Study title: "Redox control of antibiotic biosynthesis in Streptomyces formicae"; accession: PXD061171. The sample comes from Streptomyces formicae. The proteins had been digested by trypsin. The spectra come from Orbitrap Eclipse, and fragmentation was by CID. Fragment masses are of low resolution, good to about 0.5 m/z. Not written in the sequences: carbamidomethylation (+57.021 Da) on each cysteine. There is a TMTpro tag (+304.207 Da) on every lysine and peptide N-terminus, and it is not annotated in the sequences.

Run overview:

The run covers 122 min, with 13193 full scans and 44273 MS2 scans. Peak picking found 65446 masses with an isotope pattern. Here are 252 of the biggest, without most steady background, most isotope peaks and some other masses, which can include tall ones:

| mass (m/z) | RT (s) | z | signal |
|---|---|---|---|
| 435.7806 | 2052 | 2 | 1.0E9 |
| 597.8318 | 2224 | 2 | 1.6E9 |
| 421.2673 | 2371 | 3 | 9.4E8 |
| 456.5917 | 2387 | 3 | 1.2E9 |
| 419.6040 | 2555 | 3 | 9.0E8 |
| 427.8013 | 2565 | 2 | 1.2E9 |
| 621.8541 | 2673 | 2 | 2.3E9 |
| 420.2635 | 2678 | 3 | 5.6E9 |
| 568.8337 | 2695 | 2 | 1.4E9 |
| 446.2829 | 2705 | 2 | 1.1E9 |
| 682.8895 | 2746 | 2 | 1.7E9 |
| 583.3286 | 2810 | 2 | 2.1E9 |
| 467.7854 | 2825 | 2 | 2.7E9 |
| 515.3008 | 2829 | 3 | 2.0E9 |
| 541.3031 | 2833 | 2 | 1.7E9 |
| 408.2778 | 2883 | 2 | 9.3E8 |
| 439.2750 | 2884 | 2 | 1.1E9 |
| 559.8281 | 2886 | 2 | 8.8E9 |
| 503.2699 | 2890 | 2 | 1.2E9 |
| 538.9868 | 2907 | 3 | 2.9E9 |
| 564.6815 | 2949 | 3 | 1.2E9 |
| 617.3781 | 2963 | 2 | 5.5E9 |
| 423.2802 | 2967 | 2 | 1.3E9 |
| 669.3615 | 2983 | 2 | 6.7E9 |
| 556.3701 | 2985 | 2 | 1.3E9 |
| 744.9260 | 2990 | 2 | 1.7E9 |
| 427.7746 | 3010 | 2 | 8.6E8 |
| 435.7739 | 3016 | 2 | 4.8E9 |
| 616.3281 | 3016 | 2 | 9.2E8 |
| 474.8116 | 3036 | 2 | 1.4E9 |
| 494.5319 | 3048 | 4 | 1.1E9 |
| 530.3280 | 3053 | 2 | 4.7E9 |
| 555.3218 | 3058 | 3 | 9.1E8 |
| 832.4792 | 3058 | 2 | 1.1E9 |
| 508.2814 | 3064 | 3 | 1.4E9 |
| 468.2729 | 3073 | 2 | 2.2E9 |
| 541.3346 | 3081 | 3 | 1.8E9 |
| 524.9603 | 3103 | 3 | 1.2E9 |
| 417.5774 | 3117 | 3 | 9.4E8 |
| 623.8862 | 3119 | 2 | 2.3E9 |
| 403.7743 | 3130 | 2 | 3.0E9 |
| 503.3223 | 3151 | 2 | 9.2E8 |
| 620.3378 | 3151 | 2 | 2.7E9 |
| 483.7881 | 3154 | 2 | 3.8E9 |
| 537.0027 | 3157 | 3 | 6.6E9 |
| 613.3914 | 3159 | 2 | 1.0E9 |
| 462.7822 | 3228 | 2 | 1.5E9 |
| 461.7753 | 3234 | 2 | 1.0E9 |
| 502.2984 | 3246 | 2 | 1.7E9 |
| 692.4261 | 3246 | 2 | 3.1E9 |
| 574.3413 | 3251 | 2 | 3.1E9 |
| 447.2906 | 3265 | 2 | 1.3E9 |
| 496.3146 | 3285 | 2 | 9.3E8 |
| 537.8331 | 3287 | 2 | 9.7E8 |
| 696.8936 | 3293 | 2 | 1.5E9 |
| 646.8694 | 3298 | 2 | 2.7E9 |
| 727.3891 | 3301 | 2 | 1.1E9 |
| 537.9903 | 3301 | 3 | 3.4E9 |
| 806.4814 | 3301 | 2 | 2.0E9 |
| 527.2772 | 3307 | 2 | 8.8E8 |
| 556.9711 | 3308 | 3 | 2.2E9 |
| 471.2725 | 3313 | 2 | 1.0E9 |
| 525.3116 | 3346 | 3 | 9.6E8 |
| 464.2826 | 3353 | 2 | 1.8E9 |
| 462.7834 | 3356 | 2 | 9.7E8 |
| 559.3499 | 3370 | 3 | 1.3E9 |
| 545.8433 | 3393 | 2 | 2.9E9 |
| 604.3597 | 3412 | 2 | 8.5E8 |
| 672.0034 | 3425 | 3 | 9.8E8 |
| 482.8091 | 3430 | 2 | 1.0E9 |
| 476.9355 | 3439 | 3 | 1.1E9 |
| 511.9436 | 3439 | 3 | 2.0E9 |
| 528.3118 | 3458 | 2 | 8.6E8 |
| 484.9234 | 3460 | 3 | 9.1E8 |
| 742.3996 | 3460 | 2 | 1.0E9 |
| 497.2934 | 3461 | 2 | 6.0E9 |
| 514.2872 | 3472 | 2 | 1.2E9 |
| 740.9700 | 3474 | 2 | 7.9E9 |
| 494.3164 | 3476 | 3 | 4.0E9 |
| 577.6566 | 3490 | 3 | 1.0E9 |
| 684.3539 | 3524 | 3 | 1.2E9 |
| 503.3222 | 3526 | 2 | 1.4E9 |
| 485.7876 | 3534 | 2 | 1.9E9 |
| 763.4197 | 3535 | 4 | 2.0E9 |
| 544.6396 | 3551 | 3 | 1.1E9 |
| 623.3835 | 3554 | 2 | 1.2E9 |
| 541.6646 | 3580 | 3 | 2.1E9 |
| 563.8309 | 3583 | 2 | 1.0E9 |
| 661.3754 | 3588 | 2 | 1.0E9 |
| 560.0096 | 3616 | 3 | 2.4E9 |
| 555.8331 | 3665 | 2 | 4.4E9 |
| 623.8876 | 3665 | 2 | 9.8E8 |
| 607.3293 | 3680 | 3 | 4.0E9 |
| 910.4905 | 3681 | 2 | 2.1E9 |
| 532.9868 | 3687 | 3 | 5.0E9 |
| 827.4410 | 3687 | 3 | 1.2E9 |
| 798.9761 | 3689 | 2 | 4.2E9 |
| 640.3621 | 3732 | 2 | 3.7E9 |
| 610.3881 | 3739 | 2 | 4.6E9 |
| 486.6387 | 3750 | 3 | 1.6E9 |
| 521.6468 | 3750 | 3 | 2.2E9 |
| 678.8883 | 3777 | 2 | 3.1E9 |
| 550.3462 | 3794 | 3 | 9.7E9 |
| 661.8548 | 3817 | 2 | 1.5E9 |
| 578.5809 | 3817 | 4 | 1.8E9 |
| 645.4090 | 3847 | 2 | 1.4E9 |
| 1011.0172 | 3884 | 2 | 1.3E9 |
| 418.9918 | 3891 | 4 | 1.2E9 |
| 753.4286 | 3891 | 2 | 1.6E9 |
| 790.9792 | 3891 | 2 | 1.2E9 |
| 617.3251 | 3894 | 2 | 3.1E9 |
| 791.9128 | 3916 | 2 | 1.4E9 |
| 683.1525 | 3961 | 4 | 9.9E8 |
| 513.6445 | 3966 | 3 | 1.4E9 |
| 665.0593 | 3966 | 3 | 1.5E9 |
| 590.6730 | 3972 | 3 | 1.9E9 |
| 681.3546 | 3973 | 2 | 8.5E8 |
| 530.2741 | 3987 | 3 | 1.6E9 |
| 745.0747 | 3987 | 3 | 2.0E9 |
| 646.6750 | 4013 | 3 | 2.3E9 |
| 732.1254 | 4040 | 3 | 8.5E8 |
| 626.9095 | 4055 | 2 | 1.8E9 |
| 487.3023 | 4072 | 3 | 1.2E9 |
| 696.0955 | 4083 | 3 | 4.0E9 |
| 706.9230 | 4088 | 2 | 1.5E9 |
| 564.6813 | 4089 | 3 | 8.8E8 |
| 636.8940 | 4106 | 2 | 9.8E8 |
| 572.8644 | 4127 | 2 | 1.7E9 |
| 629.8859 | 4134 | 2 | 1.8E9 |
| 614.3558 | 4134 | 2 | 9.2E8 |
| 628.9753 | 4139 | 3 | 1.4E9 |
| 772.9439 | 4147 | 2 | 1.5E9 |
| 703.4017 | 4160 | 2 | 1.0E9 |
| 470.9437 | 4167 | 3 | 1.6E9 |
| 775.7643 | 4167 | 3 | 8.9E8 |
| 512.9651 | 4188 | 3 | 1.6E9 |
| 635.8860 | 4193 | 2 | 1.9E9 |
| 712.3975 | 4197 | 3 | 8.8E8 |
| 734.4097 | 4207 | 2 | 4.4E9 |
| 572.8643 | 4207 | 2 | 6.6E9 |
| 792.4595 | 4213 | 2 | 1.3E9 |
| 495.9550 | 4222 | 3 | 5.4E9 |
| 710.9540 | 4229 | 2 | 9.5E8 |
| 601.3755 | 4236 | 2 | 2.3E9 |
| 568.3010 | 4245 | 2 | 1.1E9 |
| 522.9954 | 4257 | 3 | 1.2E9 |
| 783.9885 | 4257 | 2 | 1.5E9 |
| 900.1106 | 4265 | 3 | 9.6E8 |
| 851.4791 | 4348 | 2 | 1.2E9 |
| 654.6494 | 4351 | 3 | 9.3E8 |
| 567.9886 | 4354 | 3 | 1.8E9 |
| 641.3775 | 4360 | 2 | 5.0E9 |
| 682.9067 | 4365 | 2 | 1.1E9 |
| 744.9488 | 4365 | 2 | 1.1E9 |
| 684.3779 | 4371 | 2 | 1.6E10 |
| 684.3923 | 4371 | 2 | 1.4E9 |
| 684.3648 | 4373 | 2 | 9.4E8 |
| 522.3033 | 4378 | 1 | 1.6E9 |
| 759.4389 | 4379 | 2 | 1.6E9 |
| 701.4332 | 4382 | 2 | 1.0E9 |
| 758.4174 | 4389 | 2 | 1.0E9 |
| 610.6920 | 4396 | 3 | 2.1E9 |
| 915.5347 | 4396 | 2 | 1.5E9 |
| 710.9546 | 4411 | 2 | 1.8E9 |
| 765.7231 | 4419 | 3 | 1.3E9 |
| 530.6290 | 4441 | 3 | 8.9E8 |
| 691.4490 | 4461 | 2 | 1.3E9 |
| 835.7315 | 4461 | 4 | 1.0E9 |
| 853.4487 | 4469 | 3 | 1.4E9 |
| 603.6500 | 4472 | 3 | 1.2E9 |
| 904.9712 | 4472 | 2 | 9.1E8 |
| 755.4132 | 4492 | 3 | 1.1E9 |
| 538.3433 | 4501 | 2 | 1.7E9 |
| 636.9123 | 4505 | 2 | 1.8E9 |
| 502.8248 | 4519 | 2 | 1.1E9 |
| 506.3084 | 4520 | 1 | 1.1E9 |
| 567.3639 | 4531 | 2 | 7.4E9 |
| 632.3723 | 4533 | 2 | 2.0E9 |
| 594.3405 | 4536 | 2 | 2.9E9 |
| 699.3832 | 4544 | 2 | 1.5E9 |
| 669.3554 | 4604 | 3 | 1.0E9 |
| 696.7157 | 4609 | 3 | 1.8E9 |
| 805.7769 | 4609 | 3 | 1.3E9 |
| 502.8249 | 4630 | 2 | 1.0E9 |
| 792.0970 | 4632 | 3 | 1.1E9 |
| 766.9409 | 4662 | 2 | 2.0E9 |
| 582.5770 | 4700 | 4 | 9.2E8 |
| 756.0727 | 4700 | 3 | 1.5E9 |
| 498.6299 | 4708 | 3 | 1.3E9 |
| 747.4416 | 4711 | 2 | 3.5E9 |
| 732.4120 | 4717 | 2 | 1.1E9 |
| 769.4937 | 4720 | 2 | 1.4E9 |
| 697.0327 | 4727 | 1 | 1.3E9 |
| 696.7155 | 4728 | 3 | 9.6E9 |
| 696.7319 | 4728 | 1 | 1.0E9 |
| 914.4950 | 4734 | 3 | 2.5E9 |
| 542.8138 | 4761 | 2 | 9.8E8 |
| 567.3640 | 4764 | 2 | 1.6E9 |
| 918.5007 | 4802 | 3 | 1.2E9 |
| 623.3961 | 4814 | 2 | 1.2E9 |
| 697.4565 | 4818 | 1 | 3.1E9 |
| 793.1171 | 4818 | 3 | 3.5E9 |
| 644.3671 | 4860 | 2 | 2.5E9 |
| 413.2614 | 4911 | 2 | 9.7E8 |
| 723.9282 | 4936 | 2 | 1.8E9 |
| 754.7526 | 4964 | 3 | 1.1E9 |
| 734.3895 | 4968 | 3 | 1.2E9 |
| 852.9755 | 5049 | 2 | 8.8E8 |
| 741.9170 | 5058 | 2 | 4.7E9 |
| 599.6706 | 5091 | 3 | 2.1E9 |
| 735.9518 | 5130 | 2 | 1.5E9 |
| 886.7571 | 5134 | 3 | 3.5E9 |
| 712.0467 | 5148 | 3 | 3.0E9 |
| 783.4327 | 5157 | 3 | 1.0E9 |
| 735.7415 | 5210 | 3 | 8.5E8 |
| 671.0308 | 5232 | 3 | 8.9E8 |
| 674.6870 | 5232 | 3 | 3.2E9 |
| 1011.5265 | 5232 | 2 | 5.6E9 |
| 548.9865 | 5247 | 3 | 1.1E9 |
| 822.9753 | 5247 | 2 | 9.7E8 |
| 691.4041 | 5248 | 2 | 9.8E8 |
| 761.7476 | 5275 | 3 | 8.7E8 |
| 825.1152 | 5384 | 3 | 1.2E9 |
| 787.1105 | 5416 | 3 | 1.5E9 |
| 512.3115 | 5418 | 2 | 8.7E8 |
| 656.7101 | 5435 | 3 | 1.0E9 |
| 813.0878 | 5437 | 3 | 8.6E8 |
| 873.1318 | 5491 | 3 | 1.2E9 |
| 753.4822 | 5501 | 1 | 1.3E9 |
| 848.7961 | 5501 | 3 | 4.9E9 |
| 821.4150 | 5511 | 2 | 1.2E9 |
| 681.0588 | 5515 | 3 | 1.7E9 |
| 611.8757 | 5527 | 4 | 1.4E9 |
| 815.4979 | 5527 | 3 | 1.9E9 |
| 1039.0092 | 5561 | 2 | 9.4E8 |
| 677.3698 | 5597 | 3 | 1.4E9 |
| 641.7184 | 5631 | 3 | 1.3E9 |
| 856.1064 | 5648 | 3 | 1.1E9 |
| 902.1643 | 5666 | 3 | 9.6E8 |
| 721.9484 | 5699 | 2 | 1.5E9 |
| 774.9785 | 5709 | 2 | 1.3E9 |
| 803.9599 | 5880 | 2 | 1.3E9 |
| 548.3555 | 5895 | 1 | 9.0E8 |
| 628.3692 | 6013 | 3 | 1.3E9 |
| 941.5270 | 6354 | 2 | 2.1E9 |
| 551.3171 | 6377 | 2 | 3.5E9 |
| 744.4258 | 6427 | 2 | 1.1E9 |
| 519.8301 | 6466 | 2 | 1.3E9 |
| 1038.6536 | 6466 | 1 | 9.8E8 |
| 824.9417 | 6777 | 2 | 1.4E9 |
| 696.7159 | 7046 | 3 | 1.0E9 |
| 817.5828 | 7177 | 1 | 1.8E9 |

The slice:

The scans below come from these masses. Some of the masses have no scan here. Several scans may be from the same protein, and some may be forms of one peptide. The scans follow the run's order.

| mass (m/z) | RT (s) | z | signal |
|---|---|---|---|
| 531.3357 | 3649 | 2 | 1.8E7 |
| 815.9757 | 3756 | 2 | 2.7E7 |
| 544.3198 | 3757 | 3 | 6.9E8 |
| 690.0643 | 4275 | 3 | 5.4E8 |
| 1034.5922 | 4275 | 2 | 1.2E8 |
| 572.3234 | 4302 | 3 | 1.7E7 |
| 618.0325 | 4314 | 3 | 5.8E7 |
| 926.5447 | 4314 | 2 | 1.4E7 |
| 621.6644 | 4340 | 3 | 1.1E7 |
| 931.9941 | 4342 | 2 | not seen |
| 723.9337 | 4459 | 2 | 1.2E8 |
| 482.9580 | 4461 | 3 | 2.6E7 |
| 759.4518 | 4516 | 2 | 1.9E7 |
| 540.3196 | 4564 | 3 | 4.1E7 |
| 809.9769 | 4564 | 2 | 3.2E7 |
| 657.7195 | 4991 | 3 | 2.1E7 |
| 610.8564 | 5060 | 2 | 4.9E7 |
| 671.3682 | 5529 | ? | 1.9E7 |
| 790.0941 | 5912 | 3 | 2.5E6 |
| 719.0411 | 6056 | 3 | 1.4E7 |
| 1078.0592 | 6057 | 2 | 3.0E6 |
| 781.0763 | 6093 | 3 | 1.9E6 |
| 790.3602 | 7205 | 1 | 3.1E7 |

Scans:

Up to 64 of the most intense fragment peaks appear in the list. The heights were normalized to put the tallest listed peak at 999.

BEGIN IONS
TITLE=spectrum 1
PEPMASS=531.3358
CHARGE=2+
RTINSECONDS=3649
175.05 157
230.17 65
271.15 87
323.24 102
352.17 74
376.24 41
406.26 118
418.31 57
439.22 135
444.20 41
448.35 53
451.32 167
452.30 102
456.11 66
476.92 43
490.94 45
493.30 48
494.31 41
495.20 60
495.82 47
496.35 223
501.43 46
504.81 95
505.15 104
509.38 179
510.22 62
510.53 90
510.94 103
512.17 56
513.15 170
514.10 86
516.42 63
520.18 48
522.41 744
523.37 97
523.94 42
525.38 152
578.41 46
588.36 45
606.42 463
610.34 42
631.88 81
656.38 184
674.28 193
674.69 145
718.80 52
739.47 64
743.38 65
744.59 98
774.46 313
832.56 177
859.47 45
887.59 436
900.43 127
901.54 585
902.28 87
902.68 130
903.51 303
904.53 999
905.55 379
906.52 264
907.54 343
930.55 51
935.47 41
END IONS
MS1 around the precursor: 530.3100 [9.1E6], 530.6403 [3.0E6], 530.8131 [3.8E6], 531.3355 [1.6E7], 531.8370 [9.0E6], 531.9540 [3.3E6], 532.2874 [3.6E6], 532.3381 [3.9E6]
Sequence: TSLPALR - 90%
Identified fragments: {"175.05": "y1", "271.15": "y2-NH3", "406.26": "b1", "439.22": "y4-NH3", "493.30": "b2", "522.41": "p-H2O 2+", "578.41": "a3", "588.36": "b3-H2O", "606.42": "b3", "656.38": "y6", "774.46": "b5", "887.59": "b6"}

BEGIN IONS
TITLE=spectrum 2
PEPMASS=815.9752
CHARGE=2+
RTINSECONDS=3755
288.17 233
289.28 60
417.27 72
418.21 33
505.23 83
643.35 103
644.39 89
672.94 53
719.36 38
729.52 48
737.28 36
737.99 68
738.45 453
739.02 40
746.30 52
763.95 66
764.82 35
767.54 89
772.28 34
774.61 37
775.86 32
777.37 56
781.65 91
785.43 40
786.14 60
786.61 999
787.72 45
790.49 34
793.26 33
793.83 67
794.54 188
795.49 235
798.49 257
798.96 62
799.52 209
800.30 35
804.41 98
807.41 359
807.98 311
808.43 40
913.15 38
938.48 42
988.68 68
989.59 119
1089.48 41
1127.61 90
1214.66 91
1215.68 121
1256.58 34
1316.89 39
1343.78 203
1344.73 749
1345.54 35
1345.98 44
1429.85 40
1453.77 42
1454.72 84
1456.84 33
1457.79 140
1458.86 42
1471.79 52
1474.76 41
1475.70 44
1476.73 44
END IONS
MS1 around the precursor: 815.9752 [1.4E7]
Sequence: AELTIRPEEIR - 99%
Identified fragments: {"288.17": "y2", "417.27": "y3", "505.23": "b2", "643.35": "y5", "719.36": "b4", "807.41": "p-H2O 2+", "988.68": "b6", "1214.66": "b8", "1343.78": "b9", "1456.84": "b10"}

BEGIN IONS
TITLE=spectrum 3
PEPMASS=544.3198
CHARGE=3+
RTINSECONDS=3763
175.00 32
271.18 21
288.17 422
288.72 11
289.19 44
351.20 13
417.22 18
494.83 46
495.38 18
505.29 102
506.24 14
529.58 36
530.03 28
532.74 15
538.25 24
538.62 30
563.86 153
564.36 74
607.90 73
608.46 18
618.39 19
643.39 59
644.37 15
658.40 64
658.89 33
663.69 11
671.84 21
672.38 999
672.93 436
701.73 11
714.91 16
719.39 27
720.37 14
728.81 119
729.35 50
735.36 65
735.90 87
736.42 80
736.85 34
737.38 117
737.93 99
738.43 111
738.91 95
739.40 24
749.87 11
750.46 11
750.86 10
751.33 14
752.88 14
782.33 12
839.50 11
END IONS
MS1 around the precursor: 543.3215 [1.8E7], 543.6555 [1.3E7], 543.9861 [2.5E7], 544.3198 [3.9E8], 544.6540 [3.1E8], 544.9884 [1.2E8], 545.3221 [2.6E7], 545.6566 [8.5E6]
Same neutral mass as scan 2, in a different charge state and at about the same time. The peaks in common include that scan's b2, b4, y2 and y5.
Sequence: AELTIRPEEIR - 99%
Identified fragments: {"175.00": "y1", "271.18": "y2-NH3", "288.17": "y2", "494.83": "b6 2+", "505.29": "b2", "506.24": "b2 isotope", "563.86": "y9 2+", "607.90": "b8 2+", "643.39": "y5", "644.37": "y5 isotope", "672.38": "b9 2+", "719.39": "b4", "720.37": "b4 isotope", "728.81": "b10 2+"}

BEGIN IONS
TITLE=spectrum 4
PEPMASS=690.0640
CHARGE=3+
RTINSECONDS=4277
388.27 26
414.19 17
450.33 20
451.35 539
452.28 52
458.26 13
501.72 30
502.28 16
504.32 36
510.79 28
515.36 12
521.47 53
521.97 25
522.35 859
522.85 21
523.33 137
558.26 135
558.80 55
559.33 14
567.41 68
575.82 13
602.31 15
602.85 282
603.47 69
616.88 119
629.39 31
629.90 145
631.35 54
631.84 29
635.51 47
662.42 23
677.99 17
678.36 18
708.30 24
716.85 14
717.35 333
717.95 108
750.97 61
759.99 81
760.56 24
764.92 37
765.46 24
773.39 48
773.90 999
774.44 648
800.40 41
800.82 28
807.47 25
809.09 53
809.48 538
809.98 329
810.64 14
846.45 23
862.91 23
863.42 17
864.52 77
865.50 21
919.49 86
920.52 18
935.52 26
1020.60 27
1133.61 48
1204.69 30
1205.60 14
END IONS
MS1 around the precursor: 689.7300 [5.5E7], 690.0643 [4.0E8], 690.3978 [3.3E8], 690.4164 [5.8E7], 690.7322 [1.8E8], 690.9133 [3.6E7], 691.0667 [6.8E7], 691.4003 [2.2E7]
Sequence: EEVGTVTLAGDGIAK - 99%
Identified fragments: {"451.35": "y1", "452.28": "y1 isotope", "504.32": "y2-H2O", "510.79": "b7 2+", "522.35": "y2", "558.26": "b8-H2O 2+", "602.85": "b9 2+", "631.35": "b10 2+", "635.51": "y3", "662.42": "b3", "717.35": "b12 2+", "764.92": "b13-H2O 2+", "773.90": "b13 2+", "800.40": "b14-H2O 2+", "807.47": "y5", "809.48": "b14 2+", "846.45": "y6-H2O", "864.52": "y6", "865.50": "y6 isotope", "919.49": "b6", "920.52": "b6 isotope", "935.52": "y7", "1020.60": "b7", "1133.61": "b8", "1204.69": "b9", "1205.60": "b9 isotope"}

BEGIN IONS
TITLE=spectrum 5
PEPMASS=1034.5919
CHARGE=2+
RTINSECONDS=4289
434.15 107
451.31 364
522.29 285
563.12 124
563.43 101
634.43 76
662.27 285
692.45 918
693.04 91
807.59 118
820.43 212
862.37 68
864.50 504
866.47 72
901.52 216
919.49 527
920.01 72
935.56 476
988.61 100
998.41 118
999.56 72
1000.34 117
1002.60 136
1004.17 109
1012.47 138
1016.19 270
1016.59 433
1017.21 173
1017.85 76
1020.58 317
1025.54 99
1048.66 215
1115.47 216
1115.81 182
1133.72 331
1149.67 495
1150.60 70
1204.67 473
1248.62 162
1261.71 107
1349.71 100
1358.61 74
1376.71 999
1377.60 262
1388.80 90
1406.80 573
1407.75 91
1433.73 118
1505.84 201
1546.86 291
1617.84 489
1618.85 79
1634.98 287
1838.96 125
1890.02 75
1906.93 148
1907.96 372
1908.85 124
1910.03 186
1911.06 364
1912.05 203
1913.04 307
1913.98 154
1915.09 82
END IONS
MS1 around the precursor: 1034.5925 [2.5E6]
The same neutral mass as scan 4, in a different charge state and at about the same time. The peaks in common include scan 4's b7, b8, b9, y1, y2, y5, y6 and y7.
Sequence: EEVGTVTLAGDGIAK - 99%
Identified fragments: {"434.15": "b1", "451.31": "y1", "522.29": "y2", "563.43": "b2", "634.43": "a3", "662.27": "b3", "692.45": "y4", "807.59": "y5", "820.43": "b5", "864.50": "y6", "901.52": "b6-H2O", "919.49": "b6", "935.56": "y7", "1002.60": "b7-H2O", "1020.58": "b7", "1025.54": "p-H2O 2+", "1048.66": "y8", "1133.72": "b8", "1149.67": "y9", "1150.60": "y9 isotope", "1204.67": "b9", "1248.62": "y10", "1261.71": "b10", "1349.71": "y11", "1358.61": "b11-H2O", "1376.71": "b11", "1377.60": "b11 isotope", "1388.80": "y12-H2O", "1406.80": "y12", "1407.75": "y12 isotope", "1433.73": "b12", "1505.84": "y13", "1546.86": "b13", "1617.84": "b14", "1618.85": "b14 isotope", "1634.98": "y14"}

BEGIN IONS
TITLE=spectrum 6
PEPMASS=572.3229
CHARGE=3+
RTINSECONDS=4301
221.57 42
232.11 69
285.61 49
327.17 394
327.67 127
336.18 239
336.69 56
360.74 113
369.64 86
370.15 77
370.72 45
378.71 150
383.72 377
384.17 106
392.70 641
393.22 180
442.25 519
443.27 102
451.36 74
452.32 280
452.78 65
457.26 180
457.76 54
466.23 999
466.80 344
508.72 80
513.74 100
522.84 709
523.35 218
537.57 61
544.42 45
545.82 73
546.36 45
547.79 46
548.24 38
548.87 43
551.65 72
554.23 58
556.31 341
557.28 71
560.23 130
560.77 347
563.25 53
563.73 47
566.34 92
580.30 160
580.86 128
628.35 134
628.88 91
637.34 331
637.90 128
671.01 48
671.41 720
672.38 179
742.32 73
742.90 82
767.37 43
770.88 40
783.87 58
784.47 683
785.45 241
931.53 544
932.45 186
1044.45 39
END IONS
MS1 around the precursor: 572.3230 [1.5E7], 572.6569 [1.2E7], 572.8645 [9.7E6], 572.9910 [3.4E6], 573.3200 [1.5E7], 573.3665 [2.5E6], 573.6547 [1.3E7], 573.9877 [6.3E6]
Sequence: HAGTLFLDNPIGR - 99%
Identified fragments: {"232.11": "y2", "336.18": "y6 2+ or b4 2+", "392.70": "y7 2+ or b5 2+", "442.25": "y4 or b1", "457.26": "b6-H2O 2+ or y8-H2O 2+", "466.23": "y8 2+ or b6 2+", "513.74": "b7-H2O 2+ or y9-H2O 2+", "522.84": "y9 2+ or b7 2+", "556.31": "y5", "557.28": "y5 isotope", "566.34": "p-H2O 3+", "580.30": "b8 2+", "628.35": "b9-H2O 2+ or y12-H2O 2+", "637.34": "y12 2+ or b9 2+", "671.41": "b4 or y6", "742.90": "b11 2+", "770.88": "b12 2+", "784.47": "y7 or b5", "931.53": "y8 or b6"}

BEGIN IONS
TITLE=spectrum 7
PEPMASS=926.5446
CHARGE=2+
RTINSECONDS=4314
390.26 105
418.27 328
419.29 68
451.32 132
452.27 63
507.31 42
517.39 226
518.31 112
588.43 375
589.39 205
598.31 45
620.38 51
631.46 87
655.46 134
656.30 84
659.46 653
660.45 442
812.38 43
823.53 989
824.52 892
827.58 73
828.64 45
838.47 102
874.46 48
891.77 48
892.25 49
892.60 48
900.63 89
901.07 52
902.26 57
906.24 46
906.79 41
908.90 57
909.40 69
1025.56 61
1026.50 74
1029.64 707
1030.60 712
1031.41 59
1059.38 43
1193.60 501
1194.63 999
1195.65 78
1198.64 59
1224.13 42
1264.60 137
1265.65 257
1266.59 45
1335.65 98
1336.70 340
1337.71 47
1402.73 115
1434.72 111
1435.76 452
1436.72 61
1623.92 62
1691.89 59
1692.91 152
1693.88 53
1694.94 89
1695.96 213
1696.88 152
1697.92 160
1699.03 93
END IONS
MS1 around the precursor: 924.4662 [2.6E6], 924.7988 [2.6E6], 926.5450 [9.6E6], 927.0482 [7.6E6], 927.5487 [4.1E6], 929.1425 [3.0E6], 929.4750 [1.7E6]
Sequence: IVAAPASDPAGFK - 99%
Identified fragments: {"390.26": "a1", "418.27": "b1", "419.29": "b1 isotope", "451.32": "y1", "517.39": "b2", "588.43": "b3", "598.31": "y2", "631.46": "a4", "655.46": "y3", "659.46": "b4", "823.53": "y5", "827.58": "b6", "828.64": "b6 isotope", "1025.56": "y7", "1029.64": "b8", "1193.60": "y9", "1264.60": "y10", "1335.65": "y11", "1434.72": "y12"}

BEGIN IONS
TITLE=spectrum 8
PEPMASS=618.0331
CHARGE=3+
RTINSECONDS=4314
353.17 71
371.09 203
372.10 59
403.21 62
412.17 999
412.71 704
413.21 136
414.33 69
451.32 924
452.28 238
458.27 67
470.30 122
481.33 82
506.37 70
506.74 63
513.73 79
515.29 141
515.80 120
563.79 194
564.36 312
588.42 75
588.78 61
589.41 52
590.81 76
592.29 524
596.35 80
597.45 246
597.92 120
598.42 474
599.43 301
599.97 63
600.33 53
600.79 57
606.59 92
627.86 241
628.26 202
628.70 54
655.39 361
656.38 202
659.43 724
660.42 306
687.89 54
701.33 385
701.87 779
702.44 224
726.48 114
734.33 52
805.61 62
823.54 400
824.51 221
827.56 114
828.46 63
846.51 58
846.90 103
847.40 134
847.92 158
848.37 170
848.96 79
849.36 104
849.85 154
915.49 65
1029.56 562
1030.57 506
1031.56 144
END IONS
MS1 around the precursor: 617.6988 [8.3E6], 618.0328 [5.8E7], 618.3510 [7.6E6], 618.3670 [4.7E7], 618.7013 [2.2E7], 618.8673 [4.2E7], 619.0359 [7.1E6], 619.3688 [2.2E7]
The same neutral mass as scan 7, in a different charge state and at about the same time. Shared peaks include that scan's b3, b4, b6, b8, y1, y2, y3 and y5.
Sequence: IVAAPASDPAGFK - 99%
Identified fragments: {"451.32": "y1", "452.28": "y1 isotope", "506.37": "b8-H2O 2+", "515.29": "b8 2+", "563.79": "b9 2+", "588.42": "b3", "597.45": "y9 2+", "598.42": "y2", "627.86": "b11 2+", "655.39": "y3", "656.38": "y3 isotope", "659.43": "b4", "660.42": "b4 isotope", "701.87": "b12 2+", "726.48": "y4", "823.54": "y5", "824.51": "y5 isotope", "827.56": "b6", "828.46": "b6 isotope", "1029.56": "b8"}

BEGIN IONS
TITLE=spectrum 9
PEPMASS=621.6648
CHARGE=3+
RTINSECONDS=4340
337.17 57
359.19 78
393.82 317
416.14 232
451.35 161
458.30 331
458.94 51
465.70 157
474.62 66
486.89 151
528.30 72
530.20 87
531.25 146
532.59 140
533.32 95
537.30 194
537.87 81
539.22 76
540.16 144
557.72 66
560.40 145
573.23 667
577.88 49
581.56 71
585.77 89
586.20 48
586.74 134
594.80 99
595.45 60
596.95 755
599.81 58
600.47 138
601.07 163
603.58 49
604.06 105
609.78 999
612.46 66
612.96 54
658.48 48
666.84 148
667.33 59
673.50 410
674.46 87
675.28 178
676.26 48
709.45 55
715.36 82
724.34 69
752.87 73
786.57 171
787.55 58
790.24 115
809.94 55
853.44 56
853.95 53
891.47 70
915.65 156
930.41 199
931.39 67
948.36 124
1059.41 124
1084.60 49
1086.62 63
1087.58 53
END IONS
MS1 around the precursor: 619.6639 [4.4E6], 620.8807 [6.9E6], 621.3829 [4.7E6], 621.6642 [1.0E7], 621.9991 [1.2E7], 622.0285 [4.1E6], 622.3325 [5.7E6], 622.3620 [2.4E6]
Sequence: AALLLEGTDGSDGPSR - 99%
Identified fragments: {"359.19": "y3", "393.82": "b5 2+", "416.14": "y4", "458.30": "b6 2+", "465.70": "y10-H2O 2+", "474.62": "y10 2+", "528.30": "b8-H2O 2+", "530.20": "y11-H2O 2+", "531.25": "y5", "537.30": "b8 2+", "539.22": "y11 2+", "560.40": "b3", "594.80": "b9 2+", "666.84": "b11 2+", "673.50": "b4", "674.46": "b4 isotope", "675.28": "y7", "676.26": "y7 isotope", "715.36": "b12-H2O 2+", "752.87": "b13 2+", "786.57": "b5", "787.55": "b5 isotope", "790.24": "y8", "891.47": "y9", "915.65": "b6", "930.41": "y10-H2O", "948.36": "y10", "1059.41": "y11-H2O"}

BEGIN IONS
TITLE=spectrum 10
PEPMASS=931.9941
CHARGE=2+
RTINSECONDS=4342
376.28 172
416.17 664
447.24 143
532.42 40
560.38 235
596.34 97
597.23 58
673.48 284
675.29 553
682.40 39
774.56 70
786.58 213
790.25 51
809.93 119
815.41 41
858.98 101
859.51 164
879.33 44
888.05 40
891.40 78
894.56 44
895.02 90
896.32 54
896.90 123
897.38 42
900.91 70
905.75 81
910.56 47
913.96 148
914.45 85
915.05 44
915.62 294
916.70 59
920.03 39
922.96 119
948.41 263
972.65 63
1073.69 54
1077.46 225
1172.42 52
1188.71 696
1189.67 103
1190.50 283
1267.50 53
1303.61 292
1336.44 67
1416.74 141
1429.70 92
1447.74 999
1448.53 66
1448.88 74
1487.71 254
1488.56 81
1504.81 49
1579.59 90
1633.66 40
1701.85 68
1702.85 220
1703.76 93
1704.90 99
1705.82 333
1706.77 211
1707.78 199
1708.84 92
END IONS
Same neutral mass as scan 9, in a different charge state and at about the same time. Recurring here: that scan's b4, b5, b6, y4, y7, y8, y9 and y10.
Sequence: AALLLEGTDGSDGPSR - 99%
Identified fragments: {"376.28": "b1", "416.17": "y4", "447.24": "b2", "532.42": "a3", "560.38": "b3", "673.48": "b4", "675.29": "y7", "786.58": "b5", "790.25": "y8", "891.40": "y9", "915.62": "b6", "916.70": "b6 isotope", "922.96": "p-H2O 2+", "948.41": "y10", "972.65": "b7", "1073.69": "b8", "1077.46": "y11", "1172.42": "y12-H2O", "1188.71": "b9", "1189.67": "b9 isotope", "1190.50": "y12", "1303.61": "y13", "1416.74": "y14", "1429.70": "b12-H2O", "1447.74": "b12", "1487.71": "y15", "1488.56": "y15 isotope", "1504.81": "b13"}

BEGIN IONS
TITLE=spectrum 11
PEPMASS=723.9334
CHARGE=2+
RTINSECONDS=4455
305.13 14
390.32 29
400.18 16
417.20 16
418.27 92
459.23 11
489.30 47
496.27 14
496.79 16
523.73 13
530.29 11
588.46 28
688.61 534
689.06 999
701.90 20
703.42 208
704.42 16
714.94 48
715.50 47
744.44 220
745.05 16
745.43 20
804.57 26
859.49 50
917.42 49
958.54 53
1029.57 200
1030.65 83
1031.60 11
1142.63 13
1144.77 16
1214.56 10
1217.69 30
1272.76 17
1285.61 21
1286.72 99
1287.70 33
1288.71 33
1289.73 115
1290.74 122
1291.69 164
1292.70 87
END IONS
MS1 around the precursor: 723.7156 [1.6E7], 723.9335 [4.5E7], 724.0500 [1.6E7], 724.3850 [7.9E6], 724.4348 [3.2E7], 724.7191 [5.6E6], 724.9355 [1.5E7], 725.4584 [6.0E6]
Sequence: LAVDTIINQR - 99%
Identified fragments: {"390.32": "a1", "417.20": "y3", "418.27": "b1", "489.30": "b2", "530.29": "y4", "588.46": "b3", "703.42": "b4", "704.42": "b4 isotope", "714.94": "p-H2O 2+", "744.44": "y6", "804.57": "b5", "859.49": "y7", "917.42": "b6", "958.54": "y8", "1029.57": "y9", "1030.65": "b7", "1031.60": "b7 isotope", "1144.77": "b8", "1272.76": "b9"}

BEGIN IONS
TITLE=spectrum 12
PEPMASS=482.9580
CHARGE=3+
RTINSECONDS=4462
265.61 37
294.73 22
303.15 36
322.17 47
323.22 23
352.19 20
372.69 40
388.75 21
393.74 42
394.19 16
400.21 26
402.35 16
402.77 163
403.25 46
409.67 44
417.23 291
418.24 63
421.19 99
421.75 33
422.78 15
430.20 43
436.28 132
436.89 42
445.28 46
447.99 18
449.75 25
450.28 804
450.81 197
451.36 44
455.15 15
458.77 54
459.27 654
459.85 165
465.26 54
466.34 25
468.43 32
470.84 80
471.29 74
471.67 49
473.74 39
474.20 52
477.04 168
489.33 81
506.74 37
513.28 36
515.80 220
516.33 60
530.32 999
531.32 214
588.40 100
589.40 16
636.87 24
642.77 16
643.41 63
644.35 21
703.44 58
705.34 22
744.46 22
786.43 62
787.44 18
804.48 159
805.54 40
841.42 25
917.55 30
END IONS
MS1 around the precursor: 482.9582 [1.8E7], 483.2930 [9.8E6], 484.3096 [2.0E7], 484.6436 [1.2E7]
Same neutral mass as scan 11, in a different charge state and at about the same time. Shared peaks include that scan's b2, b3, b4, b5, b6, y3, y4 and y6.
Sequence: LAVDTIINQR - 99%
Identified fragments: {"303.15": "y2", "322.17": "y5 2+", "372.69": "y6 2+", "400.21": "y3-NH3", "402.77": "b5 2+", "417.23": "y3", "421.19": "y7-H2O 2+", "430.20": "y7 2+", "450.28": "b6-H2O 2+", "459.27": "b6 2+", "470.84": "y8-H2O 2+", "477.04": "p-H2O 3+", "489.33": "b2", "513.28": "y4-NH3", "530.32": "y4", "531.32": "y4 isotope", "588.40": "b3", "589.40": "b3 isotope", "636.87": "b9 2+", "643.41": "y5", "644.35": "y5 isotope", "703.44": "b4", "744.46": "y6", "786.43": "b5-H2O", "787.44": "b5-H2O isotope", "804.48": "b5", "805.54": "b5 isotope", "917.55": "b6"}

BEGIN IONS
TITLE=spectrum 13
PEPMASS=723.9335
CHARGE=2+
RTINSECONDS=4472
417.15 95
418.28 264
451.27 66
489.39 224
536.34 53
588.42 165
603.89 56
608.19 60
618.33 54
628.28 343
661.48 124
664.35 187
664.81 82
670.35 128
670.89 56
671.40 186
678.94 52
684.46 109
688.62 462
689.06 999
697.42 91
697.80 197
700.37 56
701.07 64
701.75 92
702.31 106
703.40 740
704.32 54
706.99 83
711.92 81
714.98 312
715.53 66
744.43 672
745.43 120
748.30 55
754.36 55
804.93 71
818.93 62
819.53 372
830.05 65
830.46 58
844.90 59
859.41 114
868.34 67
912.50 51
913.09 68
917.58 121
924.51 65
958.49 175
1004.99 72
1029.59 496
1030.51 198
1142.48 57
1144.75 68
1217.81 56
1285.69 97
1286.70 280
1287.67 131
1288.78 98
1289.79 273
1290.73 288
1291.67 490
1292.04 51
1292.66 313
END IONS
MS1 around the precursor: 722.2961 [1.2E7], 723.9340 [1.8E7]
Same precursor as scan 11 and at about the same time. Shared peaks include scan 11's b4, b6, b8, y3, y6, y7, y8 and y9.
Sequence: LAVDTIINQR - 99%
Identified fragments: {"417.15": "y3", "418.28": "b1", "489.39": "b2", "588.42": "b3", "703.40": "b4", "704.32": "b4 isotope", "714.98": "p-H2O 2+", "744.43": "y6", "745.43": "y6 isotope", "859.41": "y7", "917.58": "b6", "958.49": "y8", "1029.59": "y9", "1030.51": "y9 isotope", "1144.75": "b8"}

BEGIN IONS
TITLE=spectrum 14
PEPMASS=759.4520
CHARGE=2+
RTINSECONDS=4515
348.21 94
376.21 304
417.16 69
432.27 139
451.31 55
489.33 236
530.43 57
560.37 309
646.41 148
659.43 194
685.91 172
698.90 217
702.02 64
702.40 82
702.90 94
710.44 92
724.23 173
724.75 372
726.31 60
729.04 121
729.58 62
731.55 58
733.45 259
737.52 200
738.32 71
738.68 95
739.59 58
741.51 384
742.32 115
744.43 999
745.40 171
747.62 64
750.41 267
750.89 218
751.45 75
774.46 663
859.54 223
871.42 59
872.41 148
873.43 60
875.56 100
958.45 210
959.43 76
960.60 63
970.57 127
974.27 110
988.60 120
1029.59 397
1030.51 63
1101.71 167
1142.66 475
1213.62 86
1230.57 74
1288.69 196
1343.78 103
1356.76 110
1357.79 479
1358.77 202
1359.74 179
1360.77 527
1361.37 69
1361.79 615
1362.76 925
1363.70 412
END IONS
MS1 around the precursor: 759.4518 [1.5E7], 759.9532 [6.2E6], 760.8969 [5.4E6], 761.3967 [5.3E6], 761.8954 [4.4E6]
Against scan 13, the neutral mass is about 71.04 Da heavier. Recurring here: scan 13's y3, y6, y7, y8 and y9. Moved by the same mass: scan 13's b1 to 489.33 (b2 here), b2 to 560.37 (b3 here), b3 to 659.43 (b4 here), b4 to 774.46 (b5 here), b6 to 988.60 (b7 here).
Sequence: ALAVDTIINQR - 99%
Identified fragments: {"348.21": "a1", "376.21": "b1", "417.16": "y3", "489.33": "b2", "530.43": "y4", "560.37": "b3", "659.43": "b4", "726.31": "y6-H2O", "744.43": "y6", "745.40": "y6 isotope", "750.41": "p-H2O 2+", "774.46": "b5", "859.54": "y7", "875.56": "b6", "958.45": "y8", "959.43": "y8 isotope", "970.57": "b7-H2O", "988.60": "b7", "1029.59": "y9", "1030.51": "y9 isotope", "1101.71": "b8", "1142.66": "y10", "1343.78": "b10"}

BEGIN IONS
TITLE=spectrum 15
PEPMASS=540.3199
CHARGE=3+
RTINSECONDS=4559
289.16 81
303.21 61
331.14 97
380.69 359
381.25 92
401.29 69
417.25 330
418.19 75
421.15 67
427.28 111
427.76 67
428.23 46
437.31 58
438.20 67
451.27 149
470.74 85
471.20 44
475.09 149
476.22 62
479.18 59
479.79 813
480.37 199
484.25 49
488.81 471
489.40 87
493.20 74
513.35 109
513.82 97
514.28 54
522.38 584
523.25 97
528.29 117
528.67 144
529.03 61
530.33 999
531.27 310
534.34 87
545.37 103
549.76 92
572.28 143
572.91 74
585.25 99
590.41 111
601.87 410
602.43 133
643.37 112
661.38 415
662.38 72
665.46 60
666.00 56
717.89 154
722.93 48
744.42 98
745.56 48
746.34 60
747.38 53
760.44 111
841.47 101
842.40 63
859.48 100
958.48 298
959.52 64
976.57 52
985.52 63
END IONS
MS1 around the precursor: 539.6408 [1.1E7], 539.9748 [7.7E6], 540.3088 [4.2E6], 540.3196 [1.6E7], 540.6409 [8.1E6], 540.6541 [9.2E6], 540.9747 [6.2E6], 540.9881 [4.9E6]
Relative to scan 14, this peptide measures about 101.05 Da heavier. Shared peaks include that scan's y3, y4, y6, y7 and y8. Moved by the same mass: scan 14's b2 to 590.41 (b3 here), b3 to 661.38 (b4 here), b4 to 760.44 (b5 here), b6 to 976.57 (b7 here).
Sequence: TALAVDTIINQR - 99%
Identified fragments: {"303.21": "y2", "380.69": "b5 2+", "417.25": "y3", "418.19": "y3 isotope", "438.20": "b6 2+", "470.74": "y8-H2O 2+", "479.79": "y8 2+", "488.81": "b7 2+", "530.33": "y4", "531.27": "y4 isotope", "534.34": "p-H2O 3+", "545.37": "b8 2+", "572.28": "y10 2+ or b3-H2O", "590.41": "b3", "601.87": "b9 2+", "643.37": "y5", "661.38": "b4", "662.38": "b4 isotope", "722.93": "b11 2+", "744.42": "y6", "745.56": "y6 isotope", "760.44": "b5", "841.47": "y7-H2O", "859.48": "y7", "958.48": "y8", "959.52": "y8 isotope", "976.57": "b7"}

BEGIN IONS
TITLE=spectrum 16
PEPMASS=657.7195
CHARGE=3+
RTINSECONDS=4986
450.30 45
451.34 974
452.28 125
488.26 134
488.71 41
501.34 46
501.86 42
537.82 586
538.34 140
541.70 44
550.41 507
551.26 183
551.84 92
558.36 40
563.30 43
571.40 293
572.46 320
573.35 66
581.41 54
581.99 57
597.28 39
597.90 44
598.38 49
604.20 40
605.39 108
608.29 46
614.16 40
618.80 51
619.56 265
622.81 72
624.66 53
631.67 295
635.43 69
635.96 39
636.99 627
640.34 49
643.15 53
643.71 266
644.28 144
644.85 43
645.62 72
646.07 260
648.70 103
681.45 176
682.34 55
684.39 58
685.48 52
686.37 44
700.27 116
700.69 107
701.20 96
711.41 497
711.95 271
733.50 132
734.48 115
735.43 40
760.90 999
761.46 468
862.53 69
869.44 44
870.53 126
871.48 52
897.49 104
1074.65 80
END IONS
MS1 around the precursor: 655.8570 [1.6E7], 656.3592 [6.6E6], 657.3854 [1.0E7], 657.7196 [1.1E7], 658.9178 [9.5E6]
Sequence: SLGNSVLVSEMVK - 99%
Identified fragments: {"451.34": "y1", "452.28": "y1 isotope", "488.26": "b7 2+", "537.82": "b8 2+", "550.41": "y2", "551.26": "y2 isotope", "572.46": "b9-H2O 2+", "581.41": "b9 2+", "636.99": "b10-H2O 2+", "646.07": "b10 2+", "648.70": "y9 2+", "681.45": "y3", "682.34": "y3 isotope", "711.41": "b11 2+", "760.90": "b12 2+", "862.53": "b6", "897.49": "y5", "1074.65": "b8"}

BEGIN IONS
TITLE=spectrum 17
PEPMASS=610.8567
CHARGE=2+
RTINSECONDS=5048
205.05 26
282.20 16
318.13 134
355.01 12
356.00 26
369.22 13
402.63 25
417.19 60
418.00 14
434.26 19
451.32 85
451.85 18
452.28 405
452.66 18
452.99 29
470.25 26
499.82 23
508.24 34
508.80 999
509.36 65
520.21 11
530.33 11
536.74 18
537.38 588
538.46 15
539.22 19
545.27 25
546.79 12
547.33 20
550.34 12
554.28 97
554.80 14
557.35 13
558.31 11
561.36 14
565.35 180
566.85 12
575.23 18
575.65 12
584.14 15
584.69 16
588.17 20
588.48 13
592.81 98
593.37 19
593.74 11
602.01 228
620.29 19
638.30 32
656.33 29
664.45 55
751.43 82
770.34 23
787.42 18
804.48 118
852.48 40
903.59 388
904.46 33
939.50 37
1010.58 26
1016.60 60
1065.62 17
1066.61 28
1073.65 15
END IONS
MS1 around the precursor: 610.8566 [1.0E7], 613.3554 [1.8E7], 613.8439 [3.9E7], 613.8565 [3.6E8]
Sequence: EIGSIVLGE - 99%
Identified fragments: {"205.05": "y2", "318.13": "y3", "417.19": "y4", "418.00": "y4 isotope", "547.33": "b2", "602.01": "p-H2O 2+", "656.33": "y7-H2O", "804.48": "b5", "903.59": "b6", "904.46": "b6 isotope", "1016.60": "b7"}

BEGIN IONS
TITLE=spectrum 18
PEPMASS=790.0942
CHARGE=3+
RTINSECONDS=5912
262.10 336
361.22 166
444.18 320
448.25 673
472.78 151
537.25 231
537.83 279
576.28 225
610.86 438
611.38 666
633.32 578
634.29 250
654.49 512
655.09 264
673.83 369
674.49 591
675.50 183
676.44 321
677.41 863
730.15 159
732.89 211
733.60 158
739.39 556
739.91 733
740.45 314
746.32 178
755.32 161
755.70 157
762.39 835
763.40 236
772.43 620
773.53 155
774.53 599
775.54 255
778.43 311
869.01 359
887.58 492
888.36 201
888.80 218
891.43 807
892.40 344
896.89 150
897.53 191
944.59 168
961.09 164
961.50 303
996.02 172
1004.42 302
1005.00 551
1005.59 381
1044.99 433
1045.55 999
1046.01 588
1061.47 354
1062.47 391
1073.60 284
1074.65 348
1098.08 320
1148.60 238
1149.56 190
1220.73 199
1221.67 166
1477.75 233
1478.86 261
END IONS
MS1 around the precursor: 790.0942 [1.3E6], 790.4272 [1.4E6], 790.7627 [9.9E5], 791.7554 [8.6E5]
Sequence: IGSIVLGEFSGIEEGQSVSR - 99%
Identified fragments: {"262.10": "y2", "361.22": "y3", "448.25": "y4", "472.78": "b7 2+", "576.28": "y5", "633.32": "y6", "634.29": "y6 isotope", "654.49": "b10 2+", "739.91": "b12 2+", "762.39": "y7", "763.40": "y7 isotope", "774.53": "b5", "775.54": "b5 isotope", "887.58": "b6", "891.43": "y8", "892.40": "y8 isotope", "896.89": "b15 2+", "944.59": "b7", "961.50": "b16 2+", "996.02": "b17-H2O 2+ or b17-NH3 2+", "1004.42": "y9", "1005.00": "b17 2+", "1061.47": "y10", "1073.60": "b8", "1098.08": "b19 2+", "1148.60": "y11", "1149.56": "y11 isotope", "1220.73": "b9", "1221.67": "b9 isotope", "1477.75": "b12", "1478.86": "b12 isotope"}

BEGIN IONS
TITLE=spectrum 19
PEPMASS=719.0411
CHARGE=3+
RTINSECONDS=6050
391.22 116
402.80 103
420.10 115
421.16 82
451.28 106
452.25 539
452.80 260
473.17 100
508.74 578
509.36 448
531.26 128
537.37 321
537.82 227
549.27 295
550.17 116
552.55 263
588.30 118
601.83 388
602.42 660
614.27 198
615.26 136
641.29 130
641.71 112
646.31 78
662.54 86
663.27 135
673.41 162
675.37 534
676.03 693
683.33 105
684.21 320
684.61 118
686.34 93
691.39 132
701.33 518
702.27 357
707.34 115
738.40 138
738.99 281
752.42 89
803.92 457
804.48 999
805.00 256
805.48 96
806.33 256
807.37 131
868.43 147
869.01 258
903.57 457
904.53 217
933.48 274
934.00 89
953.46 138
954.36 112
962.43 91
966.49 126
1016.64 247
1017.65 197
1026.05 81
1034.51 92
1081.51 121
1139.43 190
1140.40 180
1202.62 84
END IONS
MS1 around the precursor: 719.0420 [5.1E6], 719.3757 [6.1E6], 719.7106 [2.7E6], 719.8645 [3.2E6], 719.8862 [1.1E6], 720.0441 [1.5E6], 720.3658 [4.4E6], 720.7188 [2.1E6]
Relative to scan 17, this peptide measures about 934.40 Da heavier. Shared peaks include that scan's b5, b6 and b7. Moved by the same mass: that scan's y2 to 1139.43 (y11 here).
Sequence: EIGSIVLGEFSGIEEGQS - 99%
Identified fragments: {"420.10": "y4", "537.37": "b8 2+", "549.27": "y5", "550.17": "y5 isotope", "601.83": "b9 2+", "673.41": "b4-H2O", "675.37": "b10 2+", "691.39": "b4", "701.33": "y7-H2O", "738.40": "b12-H2O 2+", "803.92": "b13 2+", "804.48": "b5", "806.33": "y8", "807.37": "y8 isotope", "868.43": "b14 2+", "903.57": "b6", "904.53": "b6 isotope", "933.48": "b15 2+", "953.46": "y9", "1016.64": "b7", "1017.65": "b7 isotope", "1139.43": "y11", "1202.62": "b9"}

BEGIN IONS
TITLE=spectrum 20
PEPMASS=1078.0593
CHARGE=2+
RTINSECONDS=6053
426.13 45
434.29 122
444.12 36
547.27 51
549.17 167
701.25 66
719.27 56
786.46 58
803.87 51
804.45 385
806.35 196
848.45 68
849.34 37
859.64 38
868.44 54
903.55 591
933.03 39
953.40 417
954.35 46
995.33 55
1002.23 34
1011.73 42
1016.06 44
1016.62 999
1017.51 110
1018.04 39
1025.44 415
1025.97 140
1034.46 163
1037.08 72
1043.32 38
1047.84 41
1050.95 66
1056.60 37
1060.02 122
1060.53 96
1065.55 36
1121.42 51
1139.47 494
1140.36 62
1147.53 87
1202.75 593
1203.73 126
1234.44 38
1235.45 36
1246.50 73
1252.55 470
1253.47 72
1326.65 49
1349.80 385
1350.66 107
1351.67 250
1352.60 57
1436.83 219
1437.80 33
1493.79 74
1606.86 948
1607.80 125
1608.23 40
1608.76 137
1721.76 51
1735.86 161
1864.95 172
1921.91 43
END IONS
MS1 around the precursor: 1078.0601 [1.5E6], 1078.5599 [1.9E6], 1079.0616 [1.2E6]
The same neutral mass as scan 19, at another charge and at about the same time. The peaks in common include scan 19's b5, b6, b7, b9, y5, y8, y9 and y11.
Sequence: EIGSIVLGEFSGIEEGQS - 99%
Identified fragments: {"434.29": "b1", "547.27": "b2", "549.17": "y5", "701.25": "y7-H2O", "719.27": "y7", "786.46": "b5-H2O", "804.45": "b5", "806.35": "y8", "903.55": "b6", "953.40": "y9", "954.35": "y9 isotope", "1016.62": "b7", "1017.51": "b7 isotope", "1056.60": "b8-NH3", "1065.55": "y10-NH3", "1121.42": "y11-H2O", "1139.47": "y11", "1140.36": "y11 isotope", "1202.75": "b9", "1203.73": "b9 isotope", "1252.55": "y12", "1253.47": "y12 isotope", "1349.80": "b10", "1350.66": "b10 isotope", "1351.67": "y13", "1352.60": "y13 isotope", "1436.83": "b11", "1437.80": "b11 isotope", "1493.79": "b12", "1606.86": "b13", "1607.80": "b13 isotope", "1608.76": "y16", "1721.76": "y17", "1735.86": "b14", "1864.95": "b15", "1921.91": "b16"}

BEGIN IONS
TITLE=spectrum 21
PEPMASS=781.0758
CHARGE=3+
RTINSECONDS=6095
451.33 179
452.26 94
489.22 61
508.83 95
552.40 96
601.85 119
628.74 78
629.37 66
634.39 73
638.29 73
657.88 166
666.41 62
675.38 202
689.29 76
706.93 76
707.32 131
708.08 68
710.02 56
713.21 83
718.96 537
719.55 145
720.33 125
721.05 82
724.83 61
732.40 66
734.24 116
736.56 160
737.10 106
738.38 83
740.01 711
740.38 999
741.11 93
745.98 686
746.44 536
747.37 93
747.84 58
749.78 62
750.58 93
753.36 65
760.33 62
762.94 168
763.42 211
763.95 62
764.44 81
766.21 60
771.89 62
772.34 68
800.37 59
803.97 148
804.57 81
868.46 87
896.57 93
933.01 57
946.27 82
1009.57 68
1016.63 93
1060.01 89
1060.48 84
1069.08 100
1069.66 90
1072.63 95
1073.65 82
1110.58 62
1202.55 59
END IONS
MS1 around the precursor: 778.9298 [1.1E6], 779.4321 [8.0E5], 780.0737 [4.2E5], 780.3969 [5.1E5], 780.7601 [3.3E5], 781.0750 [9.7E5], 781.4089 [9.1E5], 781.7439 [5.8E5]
Against scan 20, the neutral mass is about 186.10 Da heavier. Recurring here: scan 20's b5, b7 and b9.
Sequence: EIGSIVLGEFSGIEEGQSVS - 60%
Identified fragments: {"666.41": "b10-H2O 2+", "675.38": "b10 2+", "710.02": "b11-H2O 2+", "718.96": "b11 2+", "738.38": "b12-H2O 2+", "803.97": "b13 2+", "804.57": "b5", "868.46": "b14 2+", "933.01": "b15 2+", "1016.63": "b7", "1060.01": "b18-H2O 2+", "1069.08": "b18 2+", "1202.55": "b9"}

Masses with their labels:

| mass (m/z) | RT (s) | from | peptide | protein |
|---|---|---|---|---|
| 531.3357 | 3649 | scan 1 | TSLPALR | Uncharacterized protein (A0A291Q353) |
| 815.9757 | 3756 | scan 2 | AELTIRPEEIR | atpA |
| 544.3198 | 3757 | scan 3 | AELTIRPEEIR | atpA |
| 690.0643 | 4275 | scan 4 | EEVGTVTLAGDGIAK | atpA |
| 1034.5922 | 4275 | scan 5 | EEVGTVTLAGDGIAK | atpA |
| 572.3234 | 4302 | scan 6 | HAGTLFLDNPIGR | Uncharacterized protein (A0A291Q353) |
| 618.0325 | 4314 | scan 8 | IVAAPASDPAGFK | atpA |
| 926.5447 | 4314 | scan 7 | IVAAPASDPAGFK | atpA |
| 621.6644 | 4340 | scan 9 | AALLLEGTDGSDGPSR | Uncharacterized protein (A0A291Q353) |
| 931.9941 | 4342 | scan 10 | AALLLEGTDGSDGPSR | Uncharacterized protein (A0A291Q353) |
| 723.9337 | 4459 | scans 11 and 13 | LAVDTIINQR | atpA |
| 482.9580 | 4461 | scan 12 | LAVDTIINQR | atpA |
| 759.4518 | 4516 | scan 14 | ALAVDTIINQR | atpA |
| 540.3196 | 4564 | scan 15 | TALAVDTIINQR | atpA |
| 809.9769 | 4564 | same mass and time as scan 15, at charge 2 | TALAVDTIINQR | atpA |
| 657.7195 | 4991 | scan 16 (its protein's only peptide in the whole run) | SLGNSVLVSEMVK | cysS (rests on one peptide) |
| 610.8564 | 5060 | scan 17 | EIGSIVLGE | atpA |
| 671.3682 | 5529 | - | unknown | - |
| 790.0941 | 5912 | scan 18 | IGSIVLGEFSGIEEGQSVSR | atpA |
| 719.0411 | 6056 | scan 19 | EIGSIVLGEFSGIEEGQS | atpA |
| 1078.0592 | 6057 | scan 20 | EIGSIVLGEFSGIEEGQS | atpA |
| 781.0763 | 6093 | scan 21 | EIGSIVLGEFSGIEEGQSVS (uncertain) | atpA, if the peptide is right |
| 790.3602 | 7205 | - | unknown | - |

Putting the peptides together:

- Scans 1, 6, 9 and 10: 3 peptides of Uncharacterized protein (KY5_1143c, A0A291Q353). These scans cover residues 991-997, 1045-1060 and 1433-1445 of its 1538 residues.
- Scans 2, 3, 4, 5, 7, 8, 11, 12, 13, 14, 15, 17, 18, 19 and 20: 9 peptides of ATP synthase subunit alpha (atpA, A0A291QG55). These scans cover residues 2-12, 30-44, 74-94, 180-191 and 235-247 of its 530 residues. Scan 21 may belong here too.